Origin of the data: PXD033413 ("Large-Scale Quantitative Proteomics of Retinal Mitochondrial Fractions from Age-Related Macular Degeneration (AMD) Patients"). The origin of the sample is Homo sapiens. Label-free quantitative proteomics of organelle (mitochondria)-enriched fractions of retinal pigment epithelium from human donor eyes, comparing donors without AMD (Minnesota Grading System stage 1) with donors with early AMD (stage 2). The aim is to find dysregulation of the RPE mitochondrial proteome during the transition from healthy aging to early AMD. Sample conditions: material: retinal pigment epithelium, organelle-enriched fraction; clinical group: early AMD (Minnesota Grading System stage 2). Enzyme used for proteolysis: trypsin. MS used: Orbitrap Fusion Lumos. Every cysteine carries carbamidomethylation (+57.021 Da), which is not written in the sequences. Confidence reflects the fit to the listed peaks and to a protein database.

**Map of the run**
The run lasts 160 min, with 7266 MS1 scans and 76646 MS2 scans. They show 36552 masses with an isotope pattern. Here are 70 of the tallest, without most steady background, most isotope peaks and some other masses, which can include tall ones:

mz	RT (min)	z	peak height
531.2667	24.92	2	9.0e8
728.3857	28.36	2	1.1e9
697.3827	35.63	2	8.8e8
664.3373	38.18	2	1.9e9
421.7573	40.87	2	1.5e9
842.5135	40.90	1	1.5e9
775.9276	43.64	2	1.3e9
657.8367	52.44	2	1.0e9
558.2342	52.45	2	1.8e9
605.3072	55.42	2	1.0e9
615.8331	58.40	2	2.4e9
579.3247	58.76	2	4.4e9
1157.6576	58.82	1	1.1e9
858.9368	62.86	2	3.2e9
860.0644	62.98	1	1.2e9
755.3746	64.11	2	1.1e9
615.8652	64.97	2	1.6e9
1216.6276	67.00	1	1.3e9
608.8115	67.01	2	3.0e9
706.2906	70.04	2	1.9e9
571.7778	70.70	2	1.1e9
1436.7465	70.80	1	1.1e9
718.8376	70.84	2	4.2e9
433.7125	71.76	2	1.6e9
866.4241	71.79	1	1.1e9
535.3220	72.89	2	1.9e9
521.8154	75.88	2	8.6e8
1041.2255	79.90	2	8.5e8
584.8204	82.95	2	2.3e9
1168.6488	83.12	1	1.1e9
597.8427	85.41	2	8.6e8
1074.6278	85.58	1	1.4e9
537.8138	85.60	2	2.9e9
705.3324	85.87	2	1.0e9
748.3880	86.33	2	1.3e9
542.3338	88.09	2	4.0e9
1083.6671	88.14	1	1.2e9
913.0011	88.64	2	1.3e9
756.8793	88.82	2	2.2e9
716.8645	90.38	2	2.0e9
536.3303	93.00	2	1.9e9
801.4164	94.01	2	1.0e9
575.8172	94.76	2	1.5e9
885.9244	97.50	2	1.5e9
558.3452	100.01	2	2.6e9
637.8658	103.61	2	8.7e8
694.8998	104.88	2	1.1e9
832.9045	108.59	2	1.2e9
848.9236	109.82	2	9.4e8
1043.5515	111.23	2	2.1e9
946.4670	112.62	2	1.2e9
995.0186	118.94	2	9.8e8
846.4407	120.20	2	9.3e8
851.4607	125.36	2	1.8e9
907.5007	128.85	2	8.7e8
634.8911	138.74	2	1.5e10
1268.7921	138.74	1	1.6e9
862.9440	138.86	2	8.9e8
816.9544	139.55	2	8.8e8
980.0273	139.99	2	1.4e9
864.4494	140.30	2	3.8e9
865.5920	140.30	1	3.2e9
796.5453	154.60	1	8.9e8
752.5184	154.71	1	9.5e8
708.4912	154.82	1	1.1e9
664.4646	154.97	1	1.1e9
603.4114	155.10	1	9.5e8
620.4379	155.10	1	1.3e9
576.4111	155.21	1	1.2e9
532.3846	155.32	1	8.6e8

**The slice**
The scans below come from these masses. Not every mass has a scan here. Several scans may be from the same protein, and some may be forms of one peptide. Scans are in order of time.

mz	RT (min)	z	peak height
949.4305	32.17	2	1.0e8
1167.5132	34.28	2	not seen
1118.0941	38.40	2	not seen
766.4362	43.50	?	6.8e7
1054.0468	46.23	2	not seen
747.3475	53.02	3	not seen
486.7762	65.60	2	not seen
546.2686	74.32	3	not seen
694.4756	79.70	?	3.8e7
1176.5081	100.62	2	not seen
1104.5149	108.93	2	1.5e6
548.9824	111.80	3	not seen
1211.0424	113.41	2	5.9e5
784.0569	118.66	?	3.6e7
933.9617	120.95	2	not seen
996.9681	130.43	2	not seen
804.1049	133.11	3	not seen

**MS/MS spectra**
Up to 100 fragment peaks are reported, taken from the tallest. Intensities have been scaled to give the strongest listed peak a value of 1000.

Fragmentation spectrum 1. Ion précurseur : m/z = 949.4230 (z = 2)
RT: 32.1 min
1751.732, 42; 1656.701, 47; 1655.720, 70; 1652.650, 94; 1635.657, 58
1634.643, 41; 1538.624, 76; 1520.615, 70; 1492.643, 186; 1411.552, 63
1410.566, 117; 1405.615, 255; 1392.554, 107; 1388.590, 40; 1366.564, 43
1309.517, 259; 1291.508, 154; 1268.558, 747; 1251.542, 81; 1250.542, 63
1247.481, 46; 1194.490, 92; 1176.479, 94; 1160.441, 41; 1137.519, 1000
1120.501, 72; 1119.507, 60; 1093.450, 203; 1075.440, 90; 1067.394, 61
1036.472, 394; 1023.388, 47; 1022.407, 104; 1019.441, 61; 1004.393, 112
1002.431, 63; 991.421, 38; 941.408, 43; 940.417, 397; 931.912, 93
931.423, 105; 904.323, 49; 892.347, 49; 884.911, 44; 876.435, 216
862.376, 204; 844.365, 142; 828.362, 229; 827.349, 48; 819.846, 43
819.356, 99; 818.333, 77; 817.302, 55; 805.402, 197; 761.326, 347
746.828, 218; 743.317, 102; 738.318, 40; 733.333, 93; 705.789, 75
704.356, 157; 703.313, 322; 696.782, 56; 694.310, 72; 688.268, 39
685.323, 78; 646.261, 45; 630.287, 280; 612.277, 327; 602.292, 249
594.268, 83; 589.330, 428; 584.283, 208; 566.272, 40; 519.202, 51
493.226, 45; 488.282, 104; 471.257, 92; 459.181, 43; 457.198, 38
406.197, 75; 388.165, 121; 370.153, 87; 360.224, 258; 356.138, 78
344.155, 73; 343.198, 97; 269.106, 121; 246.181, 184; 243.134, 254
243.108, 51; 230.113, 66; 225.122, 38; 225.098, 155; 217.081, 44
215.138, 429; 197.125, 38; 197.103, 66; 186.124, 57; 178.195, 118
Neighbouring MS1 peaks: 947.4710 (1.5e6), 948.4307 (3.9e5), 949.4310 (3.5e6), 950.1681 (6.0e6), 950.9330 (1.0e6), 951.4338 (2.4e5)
Best hit: EIYSHMTCATDTQNVK (confidence 99%)
Source protein: Guanine nucleotide-binding protein G(t) subunit alpha-1 (GNAT1, P11488) (or a close relative)
Fragment assignments:
mz,ion
197.103,internal SH-CO
215.138,a2
217.081,internal TD
225.098,internal SH
225.122,b2-H2O
230.113,internal TQ
243.108,internal QN
243.134,b2
246.181,y2
269.106,internal HM
343.198,y3-NH3
344.155,internal TQN
356.138,internal SHM
360.224,y3
370.153,internal HMT
406.197,b3
459.181,internal DTQN
471.257,y4-NH3
488.282,y4
493.226,b4
519.202,internal YSHM
589.330,y5
602.292,a5
612.277,b5-H2O
630.287,b5
646.261,b11-H2O²⁺
694.310,y12-H2O²⁺
696.782,b12-H2O²⁺
703.313,y12²⁺
704.356,y6
705.789,b12²⁺
733.333,a6
738.318,y13-NH3²⁺
743.317,b6-H2O
746.828,y13²⁺
761.326,b6
805.402,y7
819.356,y14-H2O²⁺
819.846,y14-NH3²⁺
828.362,y14²⁺
844.365,b7-H2O
862.376,b7
876.435,y8
940.417,precursor-H2O²⁺
1004.393,b8-H2O
1019.441,y9-NH3
1022.407,b8
1036.472,y9
1075.440,b9-H2O
1093.450,b9
1119.507,y10-H2O
1120.501,y10-NH3
1137.519,y10
1176.479,b10-H2O
1194.490,b10
1250.542,y11-H2O
1251.542,y11-NH3
1268.558,y11
1291.508,b11-H2O
1309.517,b11
1388.590,y12-NH3
1392.554,b12-H2O
1405.615,y12
1410.566,b12
1492.643,y13
1520.615,b13-H2O
1538.624,b13
1634.643,b14-H2O
1635.657,b14-H2O+i
1655.720,y14
1751.732,b15

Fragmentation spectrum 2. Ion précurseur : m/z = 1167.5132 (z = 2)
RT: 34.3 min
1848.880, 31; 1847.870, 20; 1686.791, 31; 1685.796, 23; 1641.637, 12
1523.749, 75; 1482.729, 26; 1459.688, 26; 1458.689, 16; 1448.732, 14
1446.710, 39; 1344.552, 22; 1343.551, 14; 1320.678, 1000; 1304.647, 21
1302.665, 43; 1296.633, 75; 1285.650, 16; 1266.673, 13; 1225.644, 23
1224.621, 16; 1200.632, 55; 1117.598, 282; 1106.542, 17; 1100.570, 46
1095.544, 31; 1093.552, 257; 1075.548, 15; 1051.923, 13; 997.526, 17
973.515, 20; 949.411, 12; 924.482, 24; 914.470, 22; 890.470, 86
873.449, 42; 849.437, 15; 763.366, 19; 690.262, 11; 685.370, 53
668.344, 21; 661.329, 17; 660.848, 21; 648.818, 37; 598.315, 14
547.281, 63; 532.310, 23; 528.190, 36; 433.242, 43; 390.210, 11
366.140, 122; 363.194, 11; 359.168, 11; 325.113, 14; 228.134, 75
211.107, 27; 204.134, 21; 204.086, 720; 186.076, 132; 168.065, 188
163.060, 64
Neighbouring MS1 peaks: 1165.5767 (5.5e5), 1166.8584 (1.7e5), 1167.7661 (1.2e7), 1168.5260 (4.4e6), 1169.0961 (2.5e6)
Best hit: VQPFN[Glycan:HexNAc2Hex5]VTQGK (confidence 90%)
Source protein: Lysosome-associated membrane glycoprotein 2 (LAMP2, P13473)
Fragment assignments:
mz,ion
168.065,oxonium HexNAc-2H2O
186.076,oxonium HexNAc-H2O
204.086,oxonium HexNAc
204.134,y2
211.107,b2-NH3
228.134,b2
366.140,oxonium HexHexNAc
433.242,y4
528.190,oxonium Hex2HexNAc
532.310,y5
660.848,Y1²⁺
668.344,b6-NH3
685.370,b6
873.449,y8-NH3
890.470,y8
914.470,b8
1117.598,Y0
1320.678,Y1
1523.749,Y2
1685.796,Y3
1686.791,Y3+i
1847.870,Y4
1848.880,Y4+i

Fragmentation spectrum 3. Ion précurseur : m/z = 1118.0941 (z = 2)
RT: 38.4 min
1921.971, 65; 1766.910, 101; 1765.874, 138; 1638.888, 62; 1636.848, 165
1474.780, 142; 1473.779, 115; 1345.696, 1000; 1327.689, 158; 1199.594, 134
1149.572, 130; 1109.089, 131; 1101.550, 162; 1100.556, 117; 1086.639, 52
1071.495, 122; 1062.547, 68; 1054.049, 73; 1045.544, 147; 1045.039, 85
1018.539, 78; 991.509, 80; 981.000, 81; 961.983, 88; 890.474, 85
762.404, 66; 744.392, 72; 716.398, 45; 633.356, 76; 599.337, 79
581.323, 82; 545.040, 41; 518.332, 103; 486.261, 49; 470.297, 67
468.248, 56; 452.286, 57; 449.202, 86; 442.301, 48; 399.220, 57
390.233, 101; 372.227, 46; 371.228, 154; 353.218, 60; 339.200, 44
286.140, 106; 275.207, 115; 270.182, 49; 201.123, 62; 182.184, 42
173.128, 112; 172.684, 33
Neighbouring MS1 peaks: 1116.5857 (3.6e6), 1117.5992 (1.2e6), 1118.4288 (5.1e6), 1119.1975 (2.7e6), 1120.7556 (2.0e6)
Best hit: SLIGVEYKPVSATGAEDKDKK (confidence 99%)
Source protein: Bifunctional glutamate/proline--tRNA ligase (EPRS1, P07814)
Fragment assignments:
mz,ion
173.128,a2
201.123,b2
270.182,internal IGV
275.207,y2
286.140,internal GVE
353.218,b4-H2O
371.228,b4
372.227,y3-H2O
390.233,y3
442.301,a5
449.202,internal GVEY
452.286,b5-H2O
470.297,b5
518.332,y4
581.323,b6-H2O
599.337,b6
633.356,y5
744.392,b7-H2O
762.404,b7
890.474,y8
981.000,b19²⁺
991.509,y9
1045.039,b20²⁺
1045.544,b20²⁺+i
1062.547,y10
1086.639,b10
1109.089,precursor-H2O²⁺
1149.572,y11
1327.689,y13-H2O
1345.696,y13
1473.779,b15
1474.780,b15+i
1636.848,y15
1765.874,y16
1921.971,y18

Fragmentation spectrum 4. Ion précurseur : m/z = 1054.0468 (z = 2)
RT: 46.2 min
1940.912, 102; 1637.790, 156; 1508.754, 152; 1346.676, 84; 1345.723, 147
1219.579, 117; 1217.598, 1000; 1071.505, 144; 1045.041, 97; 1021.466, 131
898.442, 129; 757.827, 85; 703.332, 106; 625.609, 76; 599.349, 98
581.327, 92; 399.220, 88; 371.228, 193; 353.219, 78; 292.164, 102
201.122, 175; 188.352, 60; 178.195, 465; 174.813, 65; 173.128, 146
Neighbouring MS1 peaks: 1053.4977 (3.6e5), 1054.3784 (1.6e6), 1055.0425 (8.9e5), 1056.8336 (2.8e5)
Against scan 3, the neutral mass is about 128.09 Da lighter. Shared peaks include that scan's b2, b4 and b6. Shifted by that mass: that scan's y11 to 1021.466 (y10 here), y13 to 1217.598 (y12 here), y15 to 1508.754 (y14 here), y16 to 1637.790 (y15 here).
Best hit: SLIGVEYKPVSATGAEDKDK (confidence 90%)
Source protein: Bifunctional glutamate/proline--tRNA ligase (EPRS1, P07814)
Fragment assignments:
mz,ion
173.128,a2
201.122,b2
292.164,internal YK
353.219,b4-H2O
371.228,b4
399.220,internal IGVE
581.327,b6-H2O
599.349,b6
1021.466,y10
1045.041,precursor-H2O²⁺
1217.598,y12
1345.723,b13
1508.754,y14
1637.790,y15

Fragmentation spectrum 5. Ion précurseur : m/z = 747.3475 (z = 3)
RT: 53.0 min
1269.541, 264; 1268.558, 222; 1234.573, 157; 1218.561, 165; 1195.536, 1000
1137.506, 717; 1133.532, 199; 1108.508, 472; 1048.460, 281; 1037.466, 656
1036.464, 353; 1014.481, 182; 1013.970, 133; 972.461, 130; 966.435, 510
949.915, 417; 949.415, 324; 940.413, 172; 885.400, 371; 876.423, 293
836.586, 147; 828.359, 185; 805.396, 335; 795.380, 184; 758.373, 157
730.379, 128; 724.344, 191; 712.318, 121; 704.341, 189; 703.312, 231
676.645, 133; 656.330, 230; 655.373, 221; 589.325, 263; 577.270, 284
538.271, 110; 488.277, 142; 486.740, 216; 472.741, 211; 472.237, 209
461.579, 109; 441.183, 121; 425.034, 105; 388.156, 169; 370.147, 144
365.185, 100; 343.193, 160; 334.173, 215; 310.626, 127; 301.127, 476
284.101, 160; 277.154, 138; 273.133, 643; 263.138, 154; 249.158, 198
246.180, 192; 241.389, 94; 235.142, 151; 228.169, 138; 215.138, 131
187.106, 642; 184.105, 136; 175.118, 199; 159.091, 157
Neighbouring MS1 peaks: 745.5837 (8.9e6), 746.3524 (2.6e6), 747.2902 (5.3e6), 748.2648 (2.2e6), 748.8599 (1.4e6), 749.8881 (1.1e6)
Compared with scan 1, this peptide measures about 342.19 Da heavier. Shared peaks include that scan's y6, y7, y8, y9, y10, y11, y12²⁺ and y14²⁺. Shifted by that mass: scan 1's b5 to 972.461 (b8 here).
Best hit: DVKEIYSHMTCATDTQNVK (confidence 99%)
Source protein: Guanine nucleotide-binding protein G(t) subunit alpha-1 (GNAT1, P11488) (or a close relative)
Fragment assignments:
mz,ion
187.106,a2
228.169,y2-H2O
246.180,y2
343.193,b3
370.147,internal YSH-H2O
388.156,internal YSH
472.237,b4
486.740,b8²⁺
488.277,y4
589.325,y5
703.312,y12²⁺
704.341,y6
730.379,b6-H2O
805.396,y7
828.359,y14²⁺
876.423,y8
940.413,y16-H2O²⁺
949.415,y16²⁺
949.915,y16²⁺+i
972.461,b8
1036.464,y9
1137.506,y10
1268.558,y11
Probably co-isolated: YLGLYNDPNSNPK [z=2] - b2 277.154, b3 334.173, y6 656.330, y8 885.400, y9 1048.460, y11 1218.561

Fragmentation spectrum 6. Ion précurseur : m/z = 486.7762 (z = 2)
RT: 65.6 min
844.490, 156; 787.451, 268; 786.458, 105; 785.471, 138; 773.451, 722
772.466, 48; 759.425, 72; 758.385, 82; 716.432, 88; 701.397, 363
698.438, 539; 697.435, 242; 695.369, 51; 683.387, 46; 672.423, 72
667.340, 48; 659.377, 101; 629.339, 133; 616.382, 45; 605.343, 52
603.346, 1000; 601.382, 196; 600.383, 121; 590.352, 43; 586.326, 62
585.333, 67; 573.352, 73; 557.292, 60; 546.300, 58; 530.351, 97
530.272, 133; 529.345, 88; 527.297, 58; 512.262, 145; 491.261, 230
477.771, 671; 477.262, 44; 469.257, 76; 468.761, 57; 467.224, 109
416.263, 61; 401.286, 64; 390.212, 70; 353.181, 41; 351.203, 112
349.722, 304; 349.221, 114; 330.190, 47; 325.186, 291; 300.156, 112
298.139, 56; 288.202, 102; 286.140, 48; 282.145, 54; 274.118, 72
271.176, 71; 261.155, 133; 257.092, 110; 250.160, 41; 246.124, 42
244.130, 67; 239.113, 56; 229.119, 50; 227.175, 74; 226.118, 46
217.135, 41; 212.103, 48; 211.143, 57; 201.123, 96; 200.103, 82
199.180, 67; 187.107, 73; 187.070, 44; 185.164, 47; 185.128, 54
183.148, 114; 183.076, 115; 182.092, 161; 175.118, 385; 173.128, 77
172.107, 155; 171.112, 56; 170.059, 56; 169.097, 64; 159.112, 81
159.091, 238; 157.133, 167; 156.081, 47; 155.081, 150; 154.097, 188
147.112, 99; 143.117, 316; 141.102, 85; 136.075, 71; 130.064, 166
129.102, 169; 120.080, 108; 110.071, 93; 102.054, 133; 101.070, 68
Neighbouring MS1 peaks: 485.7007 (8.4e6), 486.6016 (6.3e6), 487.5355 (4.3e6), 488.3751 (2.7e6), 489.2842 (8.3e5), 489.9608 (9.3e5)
Best hit: QAGIDSLLR (confidence 99%)
Source protein: Trafficking protein particle complex subunit 4 (TRAPPC4, Q9Y296)
Fragment assignments:
mz,ion
101.070,a1
172.107,a2
175.118,y1
182.092,b2-H2O
183.076,b2-NH3
200.103,b2
239.113,b3-H2O
271.176,y2-NH3
286.140,internal GID
288.202,y2
353.181,b4-NH3
401.286,y3
467.224,b5-H2O
477.771,precursor-H2O²⁺
585.333,y5-H2O
586.326,y5-NH3
603.346,y5
667.340,b7-H2O
716.432,y6
773.451,y7
844.490,y8

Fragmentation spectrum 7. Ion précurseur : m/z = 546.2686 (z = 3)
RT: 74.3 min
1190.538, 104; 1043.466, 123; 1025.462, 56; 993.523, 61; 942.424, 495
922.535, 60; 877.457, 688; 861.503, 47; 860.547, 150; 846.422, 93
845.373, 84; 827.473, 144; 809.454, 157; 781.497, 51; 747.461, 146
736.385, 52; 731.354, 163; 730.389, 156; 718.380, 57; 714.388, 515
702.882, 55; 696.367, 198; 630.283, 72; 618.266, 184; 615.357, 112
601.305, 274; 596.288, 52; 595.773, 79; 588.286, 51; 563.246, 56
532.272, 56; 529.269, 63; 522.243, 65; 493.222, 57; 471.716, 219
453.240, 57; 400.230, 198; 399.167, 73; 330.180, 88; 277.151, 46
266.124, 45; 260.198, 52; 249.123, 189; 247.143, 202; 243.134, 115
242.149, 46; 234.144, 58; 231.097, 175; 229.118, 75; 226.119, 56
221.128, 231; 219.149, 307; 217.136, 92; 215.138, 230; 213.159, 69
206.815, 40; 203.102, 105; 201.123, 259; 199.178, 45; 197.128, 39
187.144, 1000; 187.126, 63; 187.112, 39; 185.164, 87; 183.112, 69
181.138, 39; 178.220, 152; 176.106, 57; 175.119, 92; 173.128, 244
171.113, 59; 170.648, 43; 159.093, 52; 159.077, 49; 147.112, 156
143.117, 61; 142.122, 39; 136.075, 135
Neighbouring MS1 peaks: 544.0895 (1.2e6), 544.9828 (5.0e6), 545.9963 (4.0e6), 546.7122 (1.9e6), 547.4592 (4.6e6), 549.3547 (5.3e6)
Best hit: VTFVFTPSQHWCK (confidence 99%)
Source protein: N-acyl-phosphatidylethanolamine-hydrolyzing phospholipase D (NAPEPLD, Q6IQ20)
Fragment assignments:
mz,ion
147.112,y1
159.093,imm(W)
173.128,a2
183.112,b2-H2O
201.123,b2
330.180,b3-H2O
471.716,y7²⁺
493.222,y3
522.243,y8²⁺
595.773,y9²⁺
630.283,y4
845.373,y6
942.424,y7
1025.462,y8-H2O
1043.466,y8
1190.538,y9

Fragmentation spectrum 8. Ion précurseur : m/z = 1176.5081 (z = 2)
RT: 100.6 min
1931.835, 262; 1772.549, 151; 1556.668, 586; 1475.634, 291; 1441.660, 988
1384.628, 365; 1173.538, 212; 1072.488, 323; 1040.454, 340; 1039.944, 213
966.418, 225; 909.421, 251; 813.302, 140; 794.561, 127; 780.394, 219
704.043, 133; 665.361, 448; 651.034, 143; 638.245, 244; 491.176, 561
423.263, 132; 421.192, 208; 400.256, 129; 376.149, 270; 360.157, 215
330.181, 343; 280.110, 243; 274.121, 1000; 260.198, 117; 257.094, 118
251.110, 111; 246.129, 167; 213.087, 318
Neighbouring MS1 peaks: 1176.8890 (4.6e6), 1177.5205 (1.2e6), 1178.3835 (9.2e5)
Best hit: ICFPDYDGPNTYEDAGNYIK (confidence 99%)
Source protein: Guanine nucleotide-binding protein G(t) subunit alpha-1 (GNAT1, P11488)
Fragment assignments:
mz,ion
213.087,internal PD
246.129,a2
260.198,y2
274.121,b2
360.157,internal FPD
376.149,internal PDY
421.192,b3
423.263,y3
491.176,internal PDYD
665.361,y6
780.394,y7
909.421,y8
966.418,y17²⁺
1039.944,y18²⁺
1040.454,y18²⁺+i
1072.488,y9
1173.538,y10
1384.628,y12
1441.660,y13
1556.668,y14
1931.835,y17

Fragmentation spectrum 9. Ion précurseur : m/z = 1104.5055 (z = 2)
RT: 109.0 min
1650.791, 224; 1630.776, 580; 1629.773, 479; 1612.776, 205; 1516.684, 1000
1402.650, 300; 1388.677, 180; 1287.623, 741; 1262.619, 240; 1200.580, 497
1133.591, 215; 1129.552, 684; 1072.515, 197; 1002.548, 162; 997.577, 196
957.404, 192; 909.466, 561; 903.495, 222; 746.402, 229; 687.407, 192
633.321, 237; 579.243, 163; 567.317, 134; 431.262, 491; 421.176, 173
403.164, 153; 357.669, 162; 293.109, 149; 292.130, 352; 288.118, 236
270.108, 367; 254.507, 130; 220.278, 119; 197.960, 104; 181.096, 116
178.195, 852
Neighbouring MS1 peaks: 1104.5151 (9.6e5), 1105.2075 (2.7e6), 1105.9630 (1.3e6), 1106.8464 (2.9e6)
Best hit: ASEYQLNDSAGYYLSDLE[Methyl]R (confidence 65%); or ASEYQLNDSAGYYLSDLER[Methyl] (confidence 20%)
These differ only in where the modification sits.
Source protein: Guanine nucleotide-binding protein G(t) subunit alpha-1 (GNAT1, P11488)
Fragment assignments (first sequence):
mz,ion
270.108,b3-H2O
288.118,b3
292.130,internal YQ
431.262,y3
579.243,b5
633.321,y5
746.402,y6
909.466,y7
1072.515,y8
1129.552,y9
1200.580,y10
1287.623,y11
1402.650,y12
1516.684,y13
1612.776,y14-NH3
1629.773,y14
1630.776,y14+i

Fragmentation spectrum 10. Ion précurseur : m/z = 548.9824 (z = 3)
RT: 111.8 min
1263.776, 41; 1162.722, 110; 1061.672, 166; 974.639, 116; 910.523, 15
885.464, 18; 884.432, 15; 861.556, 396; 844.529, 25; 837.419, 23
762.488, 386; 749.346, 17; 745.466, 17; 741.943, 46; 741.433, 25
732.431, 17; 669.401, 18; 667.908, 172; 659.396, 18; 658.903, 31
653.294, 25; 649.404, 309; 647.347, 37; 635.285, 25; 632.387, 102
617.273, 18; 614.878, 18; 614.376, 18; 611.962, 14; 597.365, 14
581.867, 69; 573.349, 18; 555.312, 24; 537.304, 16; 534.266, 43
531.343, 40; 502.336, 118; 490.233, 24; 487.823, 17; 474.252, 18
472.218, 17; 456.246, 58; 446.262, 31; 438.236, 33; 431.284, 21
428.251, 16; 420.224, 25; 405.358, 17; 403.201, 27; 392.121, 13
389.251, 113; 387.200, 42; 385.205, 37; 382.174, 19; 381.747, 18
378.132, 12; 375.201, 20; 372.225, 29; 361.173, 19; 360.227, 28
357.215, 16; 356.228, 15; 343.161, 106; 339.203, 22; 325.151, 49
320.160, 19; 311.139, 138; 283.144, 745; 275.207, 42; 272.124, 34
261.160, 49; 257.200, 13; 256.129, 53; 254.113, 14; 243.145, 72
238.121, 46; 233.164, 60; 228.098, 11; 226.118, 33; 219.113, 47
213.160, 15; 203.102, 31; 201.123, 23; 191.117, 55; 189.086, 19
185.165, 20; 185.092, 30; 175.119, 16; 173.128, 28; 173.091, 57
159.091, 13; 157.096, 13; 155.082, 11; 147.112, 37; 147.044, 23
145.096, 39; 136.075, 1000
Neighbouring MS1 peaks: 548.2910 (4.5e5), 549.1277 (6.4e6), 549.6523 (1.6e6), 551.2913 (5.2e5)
Best hit: YFATTSIVLFLNKK (confidence 99%)
Source protein: Guanine nucleotide-binding protein G(t) subunit alpha-1 (GNAT1, P11488)
Fragment assignments:
mz,ion
136.075,imm(Y)
145.096,internal AT-CO
147.112,y1
155.082,internal AT-H2O
173.091,internal AT
173.128,internal SI-CO
185.092,internal TT-H2O
185.165,internal IV-CO
189.086,internal TS
191.117,internal FA-CO
201.123,internal SI
203.102,internal TT
213.160,internal IV
219.113,internal FA
233.164,internal LF-CO
243.145,internal NK
261.160,internal LF
275.207,y2
283.144,a2
311.139,b2
320.160,internal FAT
356.228,internal LNK
360.227,internal VLF
361.173,internal ATTS
372.225,y3-NH3
375.201,internal FLN
381.747,y6²⁺
382.174,b3
389.251,y3
431.284,y7²⁺
487.823,y8²⁺
502.336,y4
531.343,y9²⁺
573.349,y10-NH3²⁺
581.867,y10²⁺
632.387,y11²⁺
649.404,y5
653.294,b6-H2O
658.903,y12-H2O²⁺
659.396,y12-NH3²⁺
667.908,y12²⁺
732.431,y13-H2O²⁺
741.433,y13²⁺
745.466,y6-NH3
762.488,y6
844.529,y7-NH3
861.556,y7
974.639,y8
1061.672,y9
1162.722,y10
1263.776,y11

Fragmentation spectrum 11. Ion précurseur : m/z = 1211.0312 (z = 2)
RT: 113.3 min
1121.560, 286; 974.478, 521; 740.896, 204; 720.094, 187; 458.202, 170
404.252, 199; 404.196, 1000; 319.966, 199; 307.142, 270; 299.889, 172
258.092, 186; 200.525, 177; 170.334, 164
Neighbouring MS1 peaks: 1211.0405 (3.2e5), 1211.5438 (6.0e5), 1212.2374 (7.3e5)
Best hit: TYTVGCEECTVFPCLSIPCK (confidence 60%)
Source protein: Metalloproteinase inhibitor 1 (TIMP1, P01033), if the peptide is right
Fragment assignments:
mz,ion
258.092,internal PC
307.142,y2
404.196,y3
974.478,y8
1121.560,y9

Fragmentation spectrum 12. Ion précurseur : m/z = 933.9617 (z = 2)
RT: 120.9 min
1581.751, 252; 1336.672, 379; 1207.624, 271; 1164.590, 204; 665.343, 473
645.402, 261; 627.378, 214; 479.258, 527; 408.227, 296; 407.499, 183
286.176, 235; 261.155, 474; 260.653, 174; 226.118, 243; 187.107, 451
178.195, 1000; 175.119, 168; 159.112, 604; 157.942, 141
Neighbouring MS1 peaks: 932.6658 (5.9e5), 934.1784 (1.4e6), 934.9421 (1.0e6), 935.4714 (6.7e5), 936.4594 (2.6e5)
Best hit: SVVNMEWDKIWAFNK (confidence 99%)
Source protein: Bifunctional glutamate/proline--tRNA ligase (EPRS1, P07814)
Fragment assignments:
mz,ion
159.112,a2
187.107,b2
261.155,y2
286.176,b3
408.227,y3
479.258,y4
665.343,y5
1207.624,y9
1336.672,y10
1581.751,y12

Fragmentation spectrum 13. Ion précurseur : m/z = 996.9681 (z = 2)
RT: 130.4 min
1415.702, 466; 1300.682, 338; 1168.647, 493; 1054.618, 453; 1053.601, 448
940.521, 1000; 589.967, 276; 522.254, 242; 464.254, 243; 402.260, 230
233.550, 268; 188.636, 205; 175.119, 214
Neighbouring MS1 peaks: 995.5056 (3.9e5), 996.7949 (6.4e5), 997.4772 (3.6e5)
Best hit: GTPFCMMDLPAQEIINR (confidence 90%)
Source protein: Retinal guanylyl cyclase 2 (GUCY2F, P51841)
Fragment assignments:
mz,ion
175.119,y1
940.521,y8
1053.601,y9
1168.647,y10

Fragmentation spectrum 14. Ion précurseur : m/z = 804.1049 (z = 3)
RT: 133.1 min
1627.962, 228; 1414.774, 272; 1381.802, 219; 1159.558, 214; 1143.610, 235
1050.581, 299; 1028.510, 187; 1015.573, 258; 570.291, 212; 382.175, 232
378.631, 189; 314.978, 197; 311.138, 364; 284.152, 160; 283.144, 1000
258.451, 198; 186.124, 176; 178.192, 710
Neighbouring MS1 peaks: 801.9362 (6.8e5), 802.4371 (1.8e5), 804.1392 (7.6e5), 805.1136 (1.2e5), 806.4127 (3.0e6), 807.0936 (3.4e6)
Compared with scan 10, the neutral mass is about 765.37 Da heavier. Recurring here: scan 10's b2 and b3. Moved by the same mass, divided by the ion's charge: that scan's y5 to 1414.774 (y11 here), y12²⁺ to 1050.581 (y18²⁺ here).
Best hit: YFATTSIVLFLNKKDVFFEK (confidence 90%)
Source protein: Guanine nucleotide-binding protein G(t) subunit alpha-1 (GNAT1, P11488)
Fragment assignments:
mz,ion
283.144,a2
311.138,b2
382.175,b3
570.291,y4
1050.581,y18²⁺
1143.610,b10
1414.774,y11

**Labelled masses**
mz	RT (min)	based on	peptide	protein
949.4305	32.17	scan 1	EIYSHMTCATDTQNVK	GNAT1 (or a close relative)
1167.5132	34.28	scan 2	VQPFN[Glycan:HexNAc2Hex5]VTQGK	LAMP2
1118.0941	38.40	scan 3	SLIGVEYKPVSATGAEDKDKK	EPRS1
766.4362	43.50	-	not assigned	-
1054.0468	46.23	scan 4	SLIGVEYKPVSATGAEDKDK	EPRS1
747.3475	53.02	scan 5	DVKEIYSHMTCATDTQNVK	GNAT1 (or a close relative)
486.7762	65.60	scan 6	QAGIDSLLR	TRAPPC4
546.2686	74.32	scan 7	VTFVFTPSQHWCK	NAPEPLD
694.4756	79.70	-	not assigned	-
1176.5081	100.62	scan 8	ICFPDYDGPNTYEDAGNYIK	GNAT1
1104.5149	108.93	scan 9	ASEYQLNDSAGYYLSDLE[Methyl]R (site uncertain)	GNAT1
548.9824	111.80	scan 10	YFATTSIVLFLNKK	GNAT1
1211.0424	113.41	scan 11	TYTVGCEECTVFPCLSIPCK (uncertain)	TIMP1, if the peptide is right
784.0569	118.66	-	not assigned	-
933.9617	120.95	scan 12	SVVNMEWDKIWAFNK	EPRS1
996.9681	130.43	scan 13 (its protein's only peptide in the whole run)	GTPFCMMDLPAQEIINR	GUCY2F (rests on one peptide)
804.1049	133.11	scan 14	YFATTSIVLFLNKKDVFFEK	GNAT1

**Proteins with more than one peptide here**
- Scans 1, 5, 8, 9, 10 and 14: 6 peptides of Guanine nucleotide-binding protein G(t) subunit alpha-1 (GNAT1, P11488). These scans cover residues 139-157, 254-273, 281-300 and 311-329 of its 350 residues. 2 of the peptides could also come from a close relative.
- Scans 3, 4 and 12: 3 peptides of Bifunctional glutamate/proline--tRNA ligase (EPRS1, P07814). These scans cover residues 483-497 and 944-964 of its 1512 residues.